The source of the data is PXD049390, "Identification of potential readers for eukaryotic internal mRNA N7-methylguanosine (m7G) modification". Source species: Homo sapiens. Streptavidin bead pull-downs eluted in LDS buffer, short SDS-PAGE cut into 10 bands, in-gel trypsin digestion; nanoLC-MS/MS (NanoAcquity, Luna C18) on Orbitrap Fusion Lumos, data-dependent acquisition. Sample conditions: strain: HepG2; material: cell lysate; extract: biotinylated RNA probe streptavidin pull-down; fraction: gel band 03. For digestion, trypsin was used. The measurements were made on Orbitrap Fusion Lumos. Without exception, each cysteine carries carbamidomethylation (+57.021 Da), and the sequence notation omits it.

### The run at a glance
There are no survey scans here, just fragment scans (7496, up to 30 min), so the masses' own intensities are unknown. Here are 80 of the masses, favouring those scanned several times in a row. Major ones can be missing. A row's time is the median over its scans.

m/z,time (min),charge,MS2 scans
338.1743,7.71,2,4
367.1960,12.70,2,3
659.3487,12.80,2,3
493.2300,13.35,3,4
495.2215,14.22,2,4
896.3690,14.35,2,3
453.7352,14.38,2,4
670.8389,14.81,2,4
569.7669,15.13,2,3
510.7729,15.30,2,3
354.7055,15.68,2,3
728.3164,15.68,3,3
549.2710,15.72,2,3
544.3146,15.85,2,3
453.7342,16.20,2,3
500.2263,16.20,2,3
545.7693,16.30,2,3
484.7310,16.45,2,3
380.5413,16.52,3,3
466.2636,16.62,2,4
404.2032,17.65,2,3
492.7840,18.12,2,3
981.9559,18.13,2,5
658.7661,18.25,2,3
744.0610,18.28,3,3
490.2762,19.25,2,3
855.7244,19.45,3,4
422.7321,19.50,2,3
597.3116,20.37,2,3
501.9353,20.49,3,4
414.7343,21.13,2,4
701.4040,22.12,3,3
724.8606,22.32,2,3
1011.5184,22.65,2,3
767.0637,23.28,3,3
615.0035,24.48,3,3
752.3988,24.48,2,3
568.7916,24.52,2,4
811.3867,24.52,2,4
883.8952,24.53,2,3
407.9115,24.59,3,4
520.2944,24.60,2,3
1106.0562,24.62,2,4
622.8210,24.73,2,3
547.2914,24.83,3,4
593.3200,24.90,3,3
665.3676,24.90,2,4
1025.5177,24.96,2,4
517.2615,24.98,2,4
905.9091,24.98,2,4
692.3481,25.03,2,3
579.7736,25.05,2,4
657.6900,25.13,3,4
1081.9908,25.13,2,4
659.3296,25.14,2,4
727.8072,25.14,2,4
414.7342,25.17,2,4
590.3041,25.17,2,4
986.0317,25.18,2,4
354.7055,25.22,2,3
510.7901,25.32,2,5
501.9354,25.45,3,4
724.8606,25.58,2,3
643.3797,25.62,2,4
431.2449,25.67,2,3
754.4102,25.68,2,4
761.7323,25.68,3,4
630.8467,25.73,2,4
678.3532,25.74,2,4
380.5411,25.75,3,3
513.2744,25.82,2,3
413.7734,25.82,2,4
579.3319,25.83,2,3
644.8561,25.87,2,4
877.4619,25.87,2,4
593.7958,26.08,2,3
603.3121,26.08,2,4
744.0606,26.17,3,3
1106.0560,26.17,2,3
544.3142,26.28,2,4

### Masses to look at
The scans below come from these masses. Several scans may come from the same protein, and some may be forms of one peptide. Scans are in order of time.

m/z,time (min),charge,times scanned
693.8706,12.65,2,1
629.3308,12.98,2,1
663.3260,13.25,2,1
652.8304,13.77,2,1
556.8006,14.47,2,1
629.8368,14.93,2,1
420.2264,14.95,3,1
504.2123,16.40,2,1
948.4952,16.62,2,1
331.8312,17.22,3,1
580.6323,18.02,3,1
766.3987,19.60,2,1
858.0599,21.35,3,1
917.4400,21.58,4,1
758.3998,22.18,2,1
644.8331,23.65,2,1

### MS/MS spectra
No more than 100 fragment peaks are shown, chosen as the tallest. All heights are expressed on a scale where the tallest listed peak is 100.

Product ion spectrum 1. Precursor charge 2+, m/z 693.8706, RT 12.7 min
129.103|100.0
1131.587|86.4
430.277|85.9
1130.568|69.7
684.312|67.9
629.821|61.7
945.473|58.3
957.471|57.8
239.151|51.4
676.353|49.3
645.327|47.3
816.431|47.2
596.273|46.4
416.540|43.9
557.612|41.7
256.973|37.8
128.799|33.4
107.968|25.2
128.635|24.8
Interpreted peaks: y4 = 430.28, y8 = 816.43, y9 +Q[Deamidated] = 945.47, y11 +GK = 1130.57, y12^2 +Q = 629.82, b9 = 957.47, b2-H2O = 239.15
Peptide call: KQGKQ[Deamidated]EAADAALR (probable, 90%)
Protein: Double-stranded RNA-specific adenosine deaminase (ADAR, P55265)

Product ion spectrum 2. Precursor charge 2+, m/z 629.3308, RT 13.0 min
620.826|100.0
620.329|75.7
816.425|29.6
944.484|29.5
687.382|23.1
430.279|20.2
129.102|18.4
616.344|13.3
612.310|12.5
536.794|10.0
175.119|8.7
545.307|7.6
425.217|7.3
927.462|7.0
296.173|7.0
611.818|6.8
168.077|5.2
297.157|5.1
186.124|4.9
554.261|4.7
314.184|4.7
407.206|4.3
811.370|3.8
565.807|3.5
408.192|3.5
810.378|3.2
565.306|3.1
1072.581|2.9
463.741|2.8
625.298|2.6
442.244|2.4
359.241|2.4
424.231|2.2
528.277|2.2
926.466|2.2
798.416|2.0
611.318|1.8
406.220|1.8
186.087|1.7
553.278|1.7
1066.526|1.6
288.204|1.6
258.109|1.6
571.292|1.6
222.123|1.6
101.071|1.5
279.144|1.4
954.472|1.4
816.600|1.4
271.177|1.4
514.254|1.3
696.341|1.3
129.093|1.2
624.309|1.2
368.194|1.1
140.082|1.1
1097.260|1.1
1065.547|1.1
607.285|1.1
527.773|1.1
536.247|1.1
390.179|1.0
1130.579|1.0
Interpreted peaks: y1 +R = 175.12, y2 +L = 288.20, y3 +A = 359.24, y4 +A = 430.28, y5 +D = 545.31, y6 +A = 616.34, y7 +A = 687.38, y8 +E = 816.43, y9 +Q = 944.48, y10 +K = 1072.58, y10^2 = 536.79, y11^2 +G = 565.31, b2 +QG = 186.09, b3 +K = 314.18, b4 +Q = 442.24, b5 +E = 571.29, y2-NH3 = 271.18, y5-NH3 = 528.28, y8-H2O = 798.42, y9-H2O = 926.47, y9-NH3 = 927.46, y9-H2O^2 = 463.74, b2-H2O = 168.08, b3-H2O = 296.17, b3-NH3 = 297.16, b4-H2O = 424.23, b4-NH3 = 425.22, b5-H2O = 553.28, b5-NH3 = 554.26, b6-H2O = 624.31, b6-NH3 = 625.30, b7-NH3 = 696.34, b8-H2O = 810.38, b8-NH3 = 811.37, b11-H2O = 1065.55, b11-NH3 = 1066.53, a1 = 101.07, p-H2O^2 = 620.33, p-NH3^2 = 620.83, GK internal = 186.12, QE internal = 258.11, y11^2 M+1 = 565.81
Peptide call: QGKQEAADAALR (secure, 99%)
Protein: Double-stranded RNA-specific adenosine deaminase (ADAR, P55265)

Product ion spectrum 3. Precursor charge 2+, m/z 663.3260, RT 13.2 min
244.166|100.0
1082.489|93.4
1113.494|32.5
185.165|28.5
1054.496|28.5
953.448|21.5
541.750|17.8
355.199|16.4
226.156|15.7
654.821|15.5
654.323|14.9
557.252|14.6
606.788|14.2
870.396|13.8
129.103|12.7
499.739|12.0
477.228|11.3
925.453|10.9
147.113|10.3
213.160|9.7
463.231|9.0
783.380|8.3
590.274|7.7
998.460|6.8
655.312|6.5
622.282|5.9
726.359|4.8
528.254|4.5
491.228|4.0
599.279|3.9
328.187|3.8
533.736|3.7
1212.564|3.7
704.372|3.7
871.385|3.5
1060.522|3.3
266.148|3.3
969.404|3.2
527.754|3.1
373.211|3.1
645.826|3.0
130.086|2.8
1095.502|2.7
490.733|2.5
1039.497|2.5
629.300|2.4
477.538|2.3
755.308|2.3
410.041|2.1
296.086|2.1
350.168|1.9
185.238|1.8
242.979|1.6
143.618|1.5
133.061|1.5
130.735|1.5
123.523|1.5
Interpreted peaks: nothing assigned
Peptide call: no reliable match

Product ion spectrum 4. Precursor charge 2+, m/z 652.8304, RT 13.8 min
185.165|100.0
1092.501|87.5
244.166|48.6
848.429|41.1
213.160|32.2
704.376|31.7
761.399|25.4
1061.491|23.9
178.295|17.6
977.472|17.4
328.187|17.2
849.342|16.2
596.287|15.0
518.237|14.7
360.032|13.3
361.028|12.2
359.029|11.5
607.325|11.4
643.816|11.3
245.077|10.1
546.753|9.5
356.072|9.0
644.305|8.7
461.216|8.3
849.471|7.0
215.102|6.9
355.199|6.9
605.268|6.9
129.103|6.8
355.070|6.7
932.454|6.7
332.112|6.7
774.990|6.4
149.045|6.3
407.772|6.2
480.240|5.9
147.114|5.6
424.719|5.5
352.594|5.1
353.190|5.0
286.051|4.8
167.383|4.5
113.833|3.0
Interpreted peaks: y1 +K = 147.11, y2 +P = 244.17, y5 +PHE = 607.33, y6 +P = 704.38, y7 +G = 761.40, y8 +S = 848.43, y8^2 = 424.72, y9 +Q[Deamidated] = 977.47, y10 +D = 1092.50, y10^2 = 546.75, y11^2 +V = 596.29, b2 +LV = 213.16, b3 +D = 328.19, b9 = 932.45, b10 +E = 1061.49, y1-H2O = 129.10, y3-H2O = 355.20, a2 = 185.17, VD internal = 215.10, DQ[Deamidated] internal = 245.08, DQ[Deamidated]S internal = 332.11, PPHE internal = 461.22
Peptide call: LVDQ[Deamidated]SGPPHEPK (secure, 99%)
Protein: Double-stranded RNA-specific adenosine deaminase (ADAR, P55265)

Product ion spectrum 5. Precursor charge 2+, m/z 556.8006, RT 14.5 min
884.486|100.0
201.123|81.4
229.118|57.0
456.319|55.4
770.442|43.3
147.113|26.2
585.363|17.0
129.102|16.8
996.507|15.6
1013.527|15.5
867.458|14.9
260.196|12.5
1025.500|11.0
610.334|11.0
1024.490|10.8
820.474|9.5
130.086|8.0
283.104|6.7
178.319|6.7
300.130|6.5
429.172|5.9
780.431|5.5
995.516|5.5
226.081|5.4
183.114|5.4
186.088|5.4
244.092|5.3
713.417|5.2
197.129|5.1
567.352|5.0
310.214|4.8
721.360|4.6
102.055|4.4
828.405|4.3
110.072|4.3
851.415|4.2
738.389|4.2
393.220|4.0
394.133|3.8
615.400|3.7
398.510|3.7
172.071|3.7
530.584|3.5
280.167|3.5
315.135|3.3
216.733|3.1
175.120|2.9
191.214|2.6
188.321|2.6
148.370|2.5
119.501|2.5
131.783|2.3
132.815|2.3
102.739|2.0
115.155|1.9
Interpreted peaks: y1 +K = 147.11, y2 +I = 260.20, y4 +PV = 456.32, y5 +E = 585.36, y6 +Q = 713.42, y7 +G = 770.44, y8 +N = 884.49, y9 +E = 1013.53, b2 +VE = 229.12, y1-H2O = 129.10, y1-NH3 = 130.09, y5-H2O = 567.35, y8-NH3 = 867.46, y9-H2O = 995.52, y9-NH3 = 996.51, a2 = 201.12, NG internal = 172.07, GQ internal = 186.09, PV internal = 197.13, EN-H2O internal = 226.08, EN internal = 244.09, NGQ internal = 300.13, PVI internal = 310.21, ENGQ internal = 429.17, Imm-E = 102.06
Peptide call: VENGQEPVIK (secure, 99%)
Protein: Double-stranded RNA-specific adenosine deaminase (ADAR, P55265)

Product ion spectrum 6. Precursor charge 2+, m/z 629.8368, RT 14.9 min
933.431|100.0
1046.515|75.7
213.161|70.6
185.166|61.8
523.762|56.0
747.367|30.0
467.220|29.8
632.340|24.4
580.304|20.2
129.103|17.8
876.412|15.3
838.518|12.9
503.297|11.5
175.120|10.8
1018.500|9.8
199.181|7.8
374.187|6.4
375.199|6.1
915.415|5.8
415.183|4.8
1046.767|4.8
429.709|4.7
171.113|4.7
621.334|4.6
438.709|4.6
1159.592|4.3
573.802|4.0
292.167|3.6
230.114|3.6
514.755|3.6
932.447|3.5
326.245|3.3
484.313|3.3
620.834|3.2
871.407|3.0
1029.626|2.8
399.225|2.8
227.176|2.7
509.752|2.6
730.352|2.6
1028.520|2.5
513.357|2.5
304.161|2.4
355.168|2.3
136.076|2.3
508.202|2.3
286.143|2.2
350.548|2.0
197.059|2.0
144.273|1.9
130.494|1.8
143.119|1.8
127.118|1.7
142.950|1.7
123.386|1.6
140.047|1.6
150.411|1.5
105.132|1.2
Interpreted peaks: y1 +R = 175.12, y2 +E = 304.16, y3 +A = 375.20, y4 +K = 503.30, y5 +E = 632.34, y6 +N[Deamidated] = 747.37, y6^2 = 374.19, y7 +E = 876.41, y7^2 = 438.71, y8 +G = 933.43, y8^2 = 467.22, y9 +I = 1046.52, y9^2 = 523.76, y10 +L = 1159.59, y10^2 = 580.30, b2 +VL = 213.16, b3 +I = 326.25, y8-H2O = 915.42, y9-H2O^2 = 514.76, a2 = 185.17, p-H2O^2 = 620.83, IG-CO internal = 143.12, IG internal = 171.11, LI-CO internal = 199.18, LI internal = 227.18, IGEN[Deamidated] internal = 415.18, p-H2O^2 M+1 = 621.33
Peptide call: VLIGEN[Deamidated]EKAER (secure, 99%)
Protein: Double-stranded RNA-specific adenosine deaminase (ADAR, P55265)

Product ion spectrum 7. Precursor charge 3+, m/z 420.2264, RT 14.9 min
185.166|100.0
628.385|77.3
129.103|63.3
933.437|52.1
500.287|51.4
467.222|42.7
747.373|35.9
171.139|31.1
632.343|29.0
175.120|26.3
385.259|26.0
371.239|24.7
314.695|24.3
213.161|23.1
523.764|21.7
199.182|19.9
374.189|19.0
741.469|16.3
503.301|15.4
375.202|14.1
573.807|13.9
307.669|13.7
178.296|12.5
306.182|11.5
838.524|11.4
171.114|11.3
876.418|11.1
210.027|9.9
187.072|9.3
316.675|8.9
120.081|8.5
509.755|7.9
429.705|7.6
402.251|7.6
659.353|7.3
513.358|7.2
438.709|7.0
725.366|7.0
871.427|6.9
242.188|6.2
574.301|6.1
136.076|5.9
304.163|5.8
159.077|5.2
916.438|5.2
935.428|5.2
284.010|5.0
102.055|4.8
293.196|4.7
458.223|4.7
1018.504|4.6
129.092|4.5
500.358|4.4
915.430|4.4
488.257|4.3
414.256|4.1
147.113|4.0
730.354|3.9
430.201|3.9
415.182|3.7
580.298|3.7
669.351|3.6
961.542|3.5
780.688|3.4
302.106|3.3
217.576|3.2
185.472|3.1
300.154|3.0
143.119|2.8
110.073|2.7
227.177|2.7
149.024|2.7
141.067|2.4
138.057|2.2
Same neutral mass as scan 6, at another charge and at about the same time. The peaks in common include that scan's y6, y6^2, y7, y7^2, y8, y8^2, y9^2 and y10^2.
Interpreted peaks: y1 +R = 175.12, y2 +E = 304.16, y3 +A = 375.20, y4 +K = 503.30, y5 +E = 632.34, y5^2 = 316.68, y6 +N[Deamidated] = 747.37, y6^2 = 374.19, y7 +E = 876.42, y7^2 = 438.71, y8 +G = 933.44, y8^2 = 467.22, y9^2 +I = 523.76, y10^2 +L = 580.30, b2 +VL = 213.16, y5-H2O^2 = 307.67, y6-NH3 = 730.35, y7-H2O^2 = 429.71, y7-NH3^2 = 430.20, y8-H2O = 915.43, y8-H2O^2 = 458.22, a2 = 185.17, IG-CO internal = 143.12, GE-CO internal = 159.08, IG internal = 171.11, GE internal = 187.07, LI-CO internal = 199.18, LI internal = 227.18, Imm-E = 102.06
Peptide call: VLIGEN[Deamidated]EKAER (secure, 99%)
Protein: Double-stranded RNA-specific adenosine deaminase (ADAR, P55265)

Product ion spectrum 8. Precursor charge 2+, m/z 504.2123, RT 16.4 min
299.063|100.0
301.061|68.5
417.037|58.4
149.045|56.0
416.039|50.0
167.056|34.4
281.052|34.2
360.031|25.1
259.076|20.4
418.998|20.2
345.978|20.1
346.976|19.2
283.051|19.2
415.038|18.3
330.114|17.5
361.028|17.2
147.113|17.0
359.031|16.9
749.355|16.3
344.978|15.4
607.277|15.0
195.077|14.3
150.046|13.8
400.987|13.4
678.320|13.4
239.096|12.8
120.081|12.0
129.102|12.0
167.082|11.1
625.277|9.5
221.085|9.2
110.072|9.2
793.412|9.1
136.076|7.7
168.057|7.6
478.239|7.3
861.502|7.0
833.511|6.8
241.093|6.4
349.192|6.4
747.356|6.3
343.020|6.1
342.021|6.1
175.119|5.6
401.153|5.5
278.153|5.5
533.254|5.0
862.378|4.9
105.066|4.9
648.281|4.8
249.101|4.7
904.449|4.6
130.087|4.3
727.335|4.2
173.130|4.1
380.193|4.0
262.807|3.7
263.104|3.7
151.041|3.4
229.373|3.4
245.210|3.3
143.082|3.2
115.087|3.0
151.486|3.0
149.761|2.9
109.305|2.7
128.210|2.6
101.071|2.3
Interpreted peaks: y1 +K = 147.11, y2 +M = 278.15, y3 +A = 349.19, y4 +E = 478.24, y5 +E = 607.28, y6 +A = 678.32, y7 +A = 749.36, b2 +[Gln->pyro-Glu]-QM[Oxidation] = 259.08, b3 +A = 330.11, b4 +A = 401.15, y1-H2O = 129.10, y1-NH3 = 130.09, b2-CH4SO = 195.08, Imm-Q = 101.07
Peptide call: [Gln->pyro-Glu]-QM[Oxidation]AAEEAMK (probable, 90%)
Protein: Double-stranded RNA-specific adenosine deaminase (ADAR, P55265)

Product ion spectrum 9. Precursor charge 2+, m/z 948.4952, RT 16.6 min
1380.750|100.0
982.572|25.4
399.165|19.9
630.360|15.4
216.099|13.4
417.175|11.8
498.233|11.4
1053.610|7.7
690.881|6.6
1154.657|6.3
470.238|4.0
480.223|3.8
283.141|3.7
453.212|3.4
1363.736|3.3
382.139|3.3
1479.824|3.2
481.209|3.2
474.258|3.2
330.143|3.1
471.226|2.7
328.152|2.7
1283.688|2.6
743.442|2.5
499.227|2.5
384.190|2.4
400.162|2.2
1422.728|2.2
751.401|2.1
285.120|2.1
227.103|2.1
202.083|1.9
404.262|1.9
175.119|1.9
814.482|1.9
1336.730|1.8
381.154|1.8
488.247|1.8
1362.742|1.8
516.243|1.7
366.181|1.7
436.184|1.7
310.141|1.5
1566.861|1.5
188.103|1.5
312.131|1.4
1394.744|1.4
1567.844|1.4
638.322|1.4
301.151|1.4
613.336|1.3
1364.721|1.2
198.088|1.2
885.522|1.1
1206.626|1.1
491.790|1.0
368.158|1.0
Interpreted peaks: y1 +R = 175.12, y3 +TK = 404.26, y5 +PE = 630.36, y6 +I = 743.44, y7 +A = 814.48, y8 +A = 885.52, y9 +P = 982.57, y9^2 = 491.79, y10 +A = 1053.61, y11 +T = 1154.66, y13 +PE = 1380.75, y13^2 = 690.88, y14 +V = 1479.82, y15 +S = 1566.86, b2 +NT = 216.10, b3 +N = 330.14, b4 +S = 417.18, b5 +V = 516.24, y5-NH3 = 613.34, y13-H2O = 1362.74, y13-NH3 = 1363.74, b2-H2O = 198.09, b3-H2O = 312.13, b4-H2O = 399.17, b5-H2O = 498.23, a2 = 188.10, a5 = 488.25, NS internal = 202.08, PE internal = 227.10, NSV-H2O internal = 283.14, NSV internal = 301.15, PET-H2O internal = 310.14, PET internal = 328.15
Peptide call: NTNSVPETAPAAIPETKR (secure, 99%)
Protein: Double-stranded RNA-specific adenosine deaminase (ADAR, P55265)

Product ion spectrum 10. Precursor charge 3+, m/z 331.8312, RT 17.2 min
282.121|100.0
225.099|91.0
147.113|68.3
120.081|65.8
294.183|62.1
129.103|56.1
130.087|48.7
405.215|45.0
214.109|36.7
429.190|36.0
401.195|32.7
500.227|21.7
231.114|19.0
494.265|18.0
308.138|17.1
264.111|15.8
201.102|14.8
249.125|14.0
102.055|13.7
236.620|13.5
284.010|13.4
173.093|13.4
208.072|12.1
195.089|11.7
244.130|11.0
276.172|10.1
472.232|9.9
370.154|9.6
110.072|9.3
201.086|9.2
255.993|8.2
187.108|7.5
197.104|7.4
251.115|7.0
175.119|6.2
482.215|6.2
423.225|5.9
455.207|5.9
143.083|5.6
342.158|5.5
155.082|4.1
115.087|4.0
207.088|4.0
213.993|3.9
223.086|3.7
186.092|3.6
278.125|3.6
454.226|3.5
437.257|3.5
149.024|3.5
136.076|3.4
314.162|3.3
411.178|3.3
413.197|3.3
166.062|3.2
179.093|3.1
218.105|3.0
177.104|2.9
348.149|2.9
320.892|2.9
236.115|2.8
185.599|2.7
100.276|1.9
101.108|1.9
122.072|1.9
Interpreted peaks: y1 +K = 147.11, y2 +F = 294.18, y3 +E = 423.23, y4 +A = 494.27, b2 +SH = 225.10, b3 +G = 282.12, b4 +F = 429.19, b5 +A = 500.23, y1-H2O = 129.10, y1-NH3 = 130.09, y2-H2O = 276.17, y3-H2O = 405.22, b2-H2O = 207.09, b3-H2O = 264.11, b4-H2O = 411.18, b5-H2O = 482.22, a2 = 197.10, a4 = 401.20, a5 = 472.23, AA-CO internal = 115.09, AA internal = 143.08, AE-CO internal = 173.09, HG internal = 195.09, AE internal = 201.09, HGF internal = 342.16, HGFA internal = 413.20, Imm-K = 101.11, Imm-E = 102.06, Imm-H = 110.07, Imm-F = 120.08
Peptide call: SHGFAAEFK (secure, 99%)
Protein: Double-stranded RNA-specific adenosine deaminase (ADAR, P55265)

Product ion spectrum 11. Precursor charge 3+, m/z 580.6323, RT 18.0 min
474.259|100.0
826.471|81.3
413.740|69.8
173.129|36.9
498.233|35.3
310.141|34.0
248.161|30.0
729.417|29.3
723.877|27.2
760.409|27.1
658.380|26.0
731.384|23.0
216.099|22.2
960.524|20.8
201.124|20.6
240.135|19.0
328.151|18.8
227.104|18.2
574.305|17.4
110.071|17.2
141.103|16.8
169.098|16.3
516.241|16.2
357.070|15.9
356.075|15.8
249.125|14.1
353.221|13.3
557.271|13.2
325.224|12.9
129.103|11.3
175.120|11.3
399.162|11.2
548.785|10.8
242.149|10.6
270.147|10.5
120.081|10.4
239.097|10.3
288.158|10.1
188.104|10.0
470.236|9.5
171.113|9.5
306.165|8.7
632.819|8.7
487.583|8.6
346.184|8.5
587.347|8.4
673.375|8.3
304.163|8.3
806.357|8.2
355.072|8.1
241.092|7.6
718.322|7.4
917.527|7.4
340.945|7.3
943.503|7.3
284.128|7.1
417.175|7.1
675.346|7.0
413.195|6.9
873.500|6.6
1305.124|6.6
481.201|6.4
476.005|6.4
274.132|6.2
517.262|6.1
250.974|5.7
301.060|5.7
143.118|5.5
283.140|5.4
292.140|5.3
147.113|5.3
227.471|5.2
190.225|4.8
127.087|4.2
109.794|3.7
Against scan 9, this peptide measures about 156.10 Da lighter. Shared peaks include scan 9's b2, b4 and b5. Moved by the same mass: scan 9's y3 to 248.16 (y2 here), y5 to 474.26 (y4 here), y6 to 587.35 (y5 here), y7 to 658.38 (y6 here), y8 to 729.42 (y7 here).
Interpreted peaks: y1 +K = 147.11, y2 +T = 248.16, y4 +PE = 474.26, y5 +I = 587.35, y6 +A = 658.38, y7 +A = 729.42, y8 +P = 826.47, y8^2 = 413.74, b2 +NT = 216.10, b4 +NS = 417.18, b5 +V = 516.24, y1-H2O = 129.10, b4-H2O = 399.16, b5-H2O = 498.23, a2 = 188.10, APA internal = 240.14, TAP internal = 270.15, PET-H2O internal = 310.14, PET internal = 328.15, PAAI internal = 353.22
Peptide call: NTNSVPETAPAAIPETK (secure, 99%)
Protein: Double-stranded RNA-specific adenosine deaminase (ADAR, P55265)

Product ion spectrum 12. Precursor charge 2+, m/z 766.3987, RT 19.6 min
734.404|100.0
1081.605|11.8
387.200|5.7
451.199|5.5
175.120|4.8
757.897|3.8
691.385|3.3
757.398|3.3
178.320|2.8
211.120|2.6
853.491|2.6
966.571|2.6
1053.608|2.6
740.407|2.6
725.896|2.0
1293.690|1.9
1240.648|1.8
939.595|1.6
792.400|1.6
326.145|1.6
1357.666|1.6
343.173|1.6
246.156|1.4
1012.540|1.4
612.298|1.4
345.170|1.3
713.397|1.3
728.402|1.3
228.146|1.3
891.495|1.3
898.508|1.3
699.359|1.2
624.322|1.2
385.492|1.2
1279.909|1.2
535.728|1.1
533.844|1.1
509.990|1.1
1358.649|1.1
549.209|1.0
Interpreted peaks: y1 +R = 175.12, y3 +M[Oxidation]E = 451.20, y6 +LID = 792.40, b2 +AR = 228.15, b3 +D = 343.17, b7 = 740.41, b8 +L = 853.49, b9 +I = 966.57, b10 +D = 1081.61, y3-CH4SO = 387.20, y8-CH4SO = 898.51, y9-CH4SO = 1012.54, b2-NH3 = 211.12, b3-NH3 = 326.15, b12-CH4SO = 1293.69, a10 = 1053.61, p-CH4SO^2 = 734.40, p-H2O^2 = 757.40, p-H2O^2 M+1 = 757.90
Peptide call: ARDINAVLIDM[Oxidation]ER (secure, 99%)
Protein: Double-stranded RNA-specific adenosine deaminase (ADAR, P55265)

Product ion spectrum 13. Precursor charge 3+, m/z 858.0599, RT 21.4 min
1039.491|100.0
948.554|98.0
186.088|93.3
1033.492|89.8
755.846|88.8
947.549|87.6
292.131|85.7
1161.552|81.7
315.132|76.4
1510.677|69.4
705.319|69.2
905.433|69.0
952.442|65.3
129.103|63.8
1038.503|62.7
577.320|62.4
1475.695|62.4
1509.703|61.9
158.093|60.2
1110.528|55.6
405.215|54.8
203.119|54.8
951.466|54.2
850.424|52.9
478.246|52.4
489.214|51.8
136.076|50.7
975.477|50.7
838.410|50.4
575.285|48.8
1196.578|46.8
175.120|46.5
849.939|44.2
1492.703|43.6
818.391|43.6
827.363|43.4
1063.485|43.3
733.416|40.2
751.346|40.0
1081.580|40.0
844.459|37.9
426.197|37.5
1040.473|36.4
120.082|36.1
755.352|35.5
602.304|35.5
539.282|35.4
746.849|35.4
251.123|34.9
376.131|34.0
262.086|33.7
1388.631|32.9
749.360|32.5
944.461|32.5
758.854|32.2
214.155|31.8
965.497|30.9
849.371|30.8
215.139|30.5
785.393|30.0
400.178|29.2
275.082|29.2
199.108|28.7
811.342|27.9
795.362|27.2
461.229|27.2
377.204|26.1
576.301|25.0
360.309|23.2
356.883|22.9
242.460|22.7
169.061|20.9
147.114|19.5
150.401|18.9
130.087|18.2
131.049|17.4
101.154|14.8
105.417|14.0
Interpreted peaks: y1 +K = 147.11, y3 +TE = 377.20, y4 +T = 478.25, y5 +V = 577.32, y7 +NM[Oxidation] = 838.41, y8 +N = 952.44, y9 +S = 1039.49, y10 +A = 1110.53, y14 = 1509.70, y14^2 = 755.35, b2 +NA = 186.09, b3 +E = 315.13, b5 +FL = 575.29, b9 = 1063.49, y1-H2O = 129.10, y1-NH3 = 130.09, y4-NH3 = 461.23, y9-CH4SO = 975.48, y14-NH3^2 = 746.85, b2-NH3 = 169.06, a2 = 158.09, TCN internal = 376.13, LTCN internal = 489.21, Imm-F = 120.08
Peptide call: NAEFLTCNIPTSNASNNM[Oxidation]VTTEK (secure, 99%)
Protein: Double-stranded RNA-specific adenosine deaminase (ADAR, P55265)
Apparently also in the isolation window: QISNLQQSISDAEQR (2+), giving y1 = 175.12, y6 = 705.32, y8 = 905.43, y9 = 1033.49, y10 = 1161.55

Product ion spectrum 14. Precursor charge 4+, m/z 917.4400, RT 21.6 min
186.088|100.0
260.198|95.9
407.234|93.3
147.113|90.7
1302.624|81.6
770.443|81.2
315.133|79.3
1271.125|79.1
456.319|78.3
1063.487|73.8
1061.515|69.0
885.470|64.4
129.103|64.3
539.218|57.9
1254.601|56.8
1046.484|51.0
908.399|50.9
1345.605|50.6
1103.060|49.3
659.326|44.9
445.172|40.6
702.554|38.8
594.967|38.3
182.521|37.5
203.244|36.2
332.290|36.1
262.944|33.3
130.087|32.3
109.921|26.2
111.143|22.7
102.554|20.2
Compared with scan 13, the neutral mass is about 1094.57 Da heavier. Shared peaks include that scan's b2, b3, b9 and y1. Shifted by that mass, divided by the ion's charge: scan 13's y14^2 to 1302.62 (y24^2 here).
Interpreted peaks: y1 +K = 147.11, y2 +I = 260.20, y4 +PV = 456.32, y7 +GQE = 770.44, y8 +N[Deamidated] = 885.47, y24^2 = 1302.62, b2 +NA = 186.09, b3 +E = 315.13, b9 = 1063.49, y1-H2O = 129.10, y1-NH3 = 130.09, b4-NH3 = 445.17
Peptide call: NAEFLTCNIPTSNASNNM[Oxidation]VTTEKVEN[Deamidated]GQEPVIK (probable, 85%)
Protein: Double-stranded RNA-specific adenosine deaminase (ADAR, P55265)

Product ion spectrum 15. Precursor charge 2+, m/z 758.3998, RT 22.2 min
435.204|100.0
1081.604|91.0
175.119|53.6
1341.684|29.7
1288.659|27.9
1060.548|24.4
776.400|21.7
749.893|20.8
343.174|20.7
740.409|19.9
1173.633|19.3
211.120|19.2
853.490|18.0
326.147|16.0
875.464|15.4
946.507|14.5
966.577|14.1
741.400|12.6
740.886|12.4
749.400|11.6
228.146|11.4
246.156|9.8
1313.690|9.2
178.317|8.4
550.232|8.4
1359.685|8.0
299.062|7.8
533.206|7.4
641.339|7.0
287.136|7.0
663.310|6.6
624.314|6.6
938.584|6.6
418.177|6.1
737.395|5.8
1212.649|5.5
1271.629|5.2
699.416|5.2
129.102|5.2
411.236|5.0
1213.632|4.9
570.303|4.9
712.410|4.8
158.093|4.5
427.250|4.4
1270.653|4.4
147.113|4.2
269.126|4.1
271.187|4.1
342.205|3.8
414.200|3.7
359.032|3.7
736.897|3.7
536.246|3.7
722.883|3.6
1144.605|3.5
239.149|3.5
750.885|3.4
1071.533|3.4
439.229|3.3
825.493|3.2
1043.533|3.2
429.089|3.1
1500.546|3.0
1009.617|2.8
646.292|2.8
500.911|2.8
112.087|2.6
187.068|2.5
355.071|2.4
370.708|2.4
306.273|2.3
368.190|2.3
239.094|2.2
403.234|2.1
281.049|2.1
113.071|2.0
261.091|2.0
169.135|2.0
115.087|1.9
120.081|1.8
Compared with scan 12, the neutral mass is about 16.00 Da lighter. The peaks in common include scan 12's b2, b3, b7, b8, b9, b10 and y1. Moved by the same mass: scan 12's y3 to 435.20, y6 to 776.40.
Interpreted peaks: y1 +R = 175.12, y3 +ME = 435.20, y4 +D = 550.23, y5 +I = 663.31, y6 +L = 776.40, y7 +V = 875.46, y8 +A = 946.51, y9 +N = 1060.55, y10 +I = 1173.63, y11 +D = 1288.66, y12^2 +R = 722.88, b2 +AR = 228.15, b3 +D = 343.17, b5 +IN = 570.30, b6 +A = 641.34, b7 +V = 740.41, b7^2 = 370.71, b8 +L = 853.49, b8^2 = 427.25, b9 +I = 966.58, b10 +D = 1081.60, b11 +M = 1212.65, b12 +E = 1341.68, y1-NH3 = 158.09, y2-NH3 = 287.14, y3-NH3 = 418.18, y4-NH3 = 533.21, y5-NH3 = 646.29, y11-H2O = 1270.65, y11-NH3 = 1271.63, b2-NH3 = 211.12, b3-NH3 = 326.15, b4-NH3 = 439.23, b6-NH3 = 624.31, a7 = 712.41, a8 = 825.49, a9 = 938.58, a12 = 1313.69, p-H2O^2 = 749.40, p-NH3^2 = 749.89, ME internal = 261.09, LID internal = 342.21, DINA internal = 414.20, Imm-R-NH3 = 112.09
Peptide call: ARDINAVLIDMER (secure, 99%)
Protein: Double-stranded RNA-specific adenosine deaminase (ADAR, P55265)

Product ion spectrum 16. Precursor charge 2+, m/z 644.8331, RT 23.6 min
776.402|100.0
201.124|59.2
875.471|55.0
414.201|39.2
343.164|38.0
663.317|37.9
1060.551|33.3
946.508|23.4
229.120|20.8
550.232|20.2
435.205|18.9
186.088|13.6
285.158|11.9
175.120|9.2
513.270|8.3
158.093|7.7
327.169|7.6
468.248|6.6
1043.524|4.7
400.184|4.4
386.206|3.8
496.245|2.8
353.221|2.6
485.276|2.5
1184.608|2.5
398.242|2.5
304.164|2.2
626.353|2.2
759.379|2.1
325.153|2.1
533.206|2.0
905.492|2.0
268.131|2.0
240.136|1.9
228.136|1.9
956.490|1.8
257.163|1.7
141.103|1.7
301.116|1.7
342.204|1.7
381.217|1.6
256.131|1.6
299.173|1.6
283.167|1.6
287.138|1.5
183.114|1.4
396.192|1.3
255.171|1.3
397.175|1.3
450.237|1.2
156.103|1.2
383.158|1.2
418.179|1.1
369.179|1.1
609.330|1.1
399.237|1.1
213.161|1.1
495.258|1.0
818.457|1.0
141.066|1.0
Relative to scan 15, this peptide measures about 227.13 Da lighter. Recurring here: scan 15's y1, y3, y4, y5, y6, y7, y8 and y9. Moved by the same mass: that scan's b5 to 343.16 (b3 here), b6 to 414.20 (b4 here), b7 to 513.27 (b5 here), b8 to 626.35 (b6 here).
Interpreted peaks: y1 +R = 175.12, y2 +E = 304.16, y3 +M = 435.21, y4 +D = 550.23, y5 +I = 663.32, y6 +L = 776.40, y7 +V = 875.47, y8 +A = 946.51, y9 +N = 1060.55, b2 +DI = 229.12, b3 +N = 343.16, b4 +A = 414.20, b5 +V = 513.27, b6 +L = 626.35, y1-NH3 = 158.09, y2-NH3 = 287.14, y3-NH3 = 418.18, y4-NH3 = 533.21, y6-NH3 = 759.38, y9-NH3 = 1043.52, b3-H2O = 325.15, b4-H2O = 396.19, b4-NH3 = 397.18, b5-H2O = 495.26, b5-NH3 = 496.25, b6-NH3 = 609.33, a2 = 201.12, a4 = 386.21, a5 = 485.28, NA internal = 186.09, VL internal = 213.16, IN internal = 228.14, NAV internal = 285.16, INA internal = 299.17, LID internal = 342.20, INAV internal = 398.24
Peptide call: DINAVLIDMER (secure, 99%)
Protein: Double-stranded RNA-specific adenosine deaminase (ADAR, P55265)

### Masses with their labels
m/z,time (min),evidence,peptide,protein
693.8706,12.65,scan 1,KQGKQ[Deamidated]EAADAALR,ADAR
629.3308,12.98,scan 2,QGKQEAADAALR,ADAR
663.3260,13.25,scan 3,unlabelled,-
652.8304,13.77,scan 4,LVDQ[Deamidated]SGPPHEPK,ADAR
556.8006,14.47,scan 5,VENGQEPVIK,ADAR
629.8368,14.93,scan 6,VLIGEN[Deamidated]EKAER,ADAR
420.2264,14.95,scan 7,VLIGEN[Deamidated]EKAER,ADAR
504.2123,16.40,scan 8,[Gln->pyro-Glu]-QM[Oxidation]AAEEAMK,ADAR
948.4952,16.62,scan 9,NTNSVPETAPAAIPETKR,ADAR
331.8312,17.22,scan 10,SHGFAAEFK,ADAR
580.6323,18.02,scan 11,NTNSVPETAPAAIPETK,ADAR
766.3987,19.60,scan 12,ARDINAVLIDM[Oxidation]ER,ADAR
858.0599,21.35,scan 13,NAEFLTCNIPTSNASNNM[Oxidation]VTTEK,ADAR
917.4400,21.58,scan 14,NAEFLTCNIPTSNASNNM[Oxidation]VTTEKVEN[Deamidated]GQEPVIK,ADAR
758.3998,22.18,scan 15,ARDINAVLIDMER,ADAR
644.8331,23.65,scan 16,DINAVLIDMER,ADAR

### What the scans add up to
- Scans 1, 2, 4, 5, 6, 7, 8, 9, 10, 11, 12, 13, 14, 15 and 16: 13 peptides of Double-stranded RNA-specific adenosine deaminase (ADAR, P55265). These scans cover residues 327-339, 368-418, 670-678, 737-757 and 778-801 of its 1226 residues.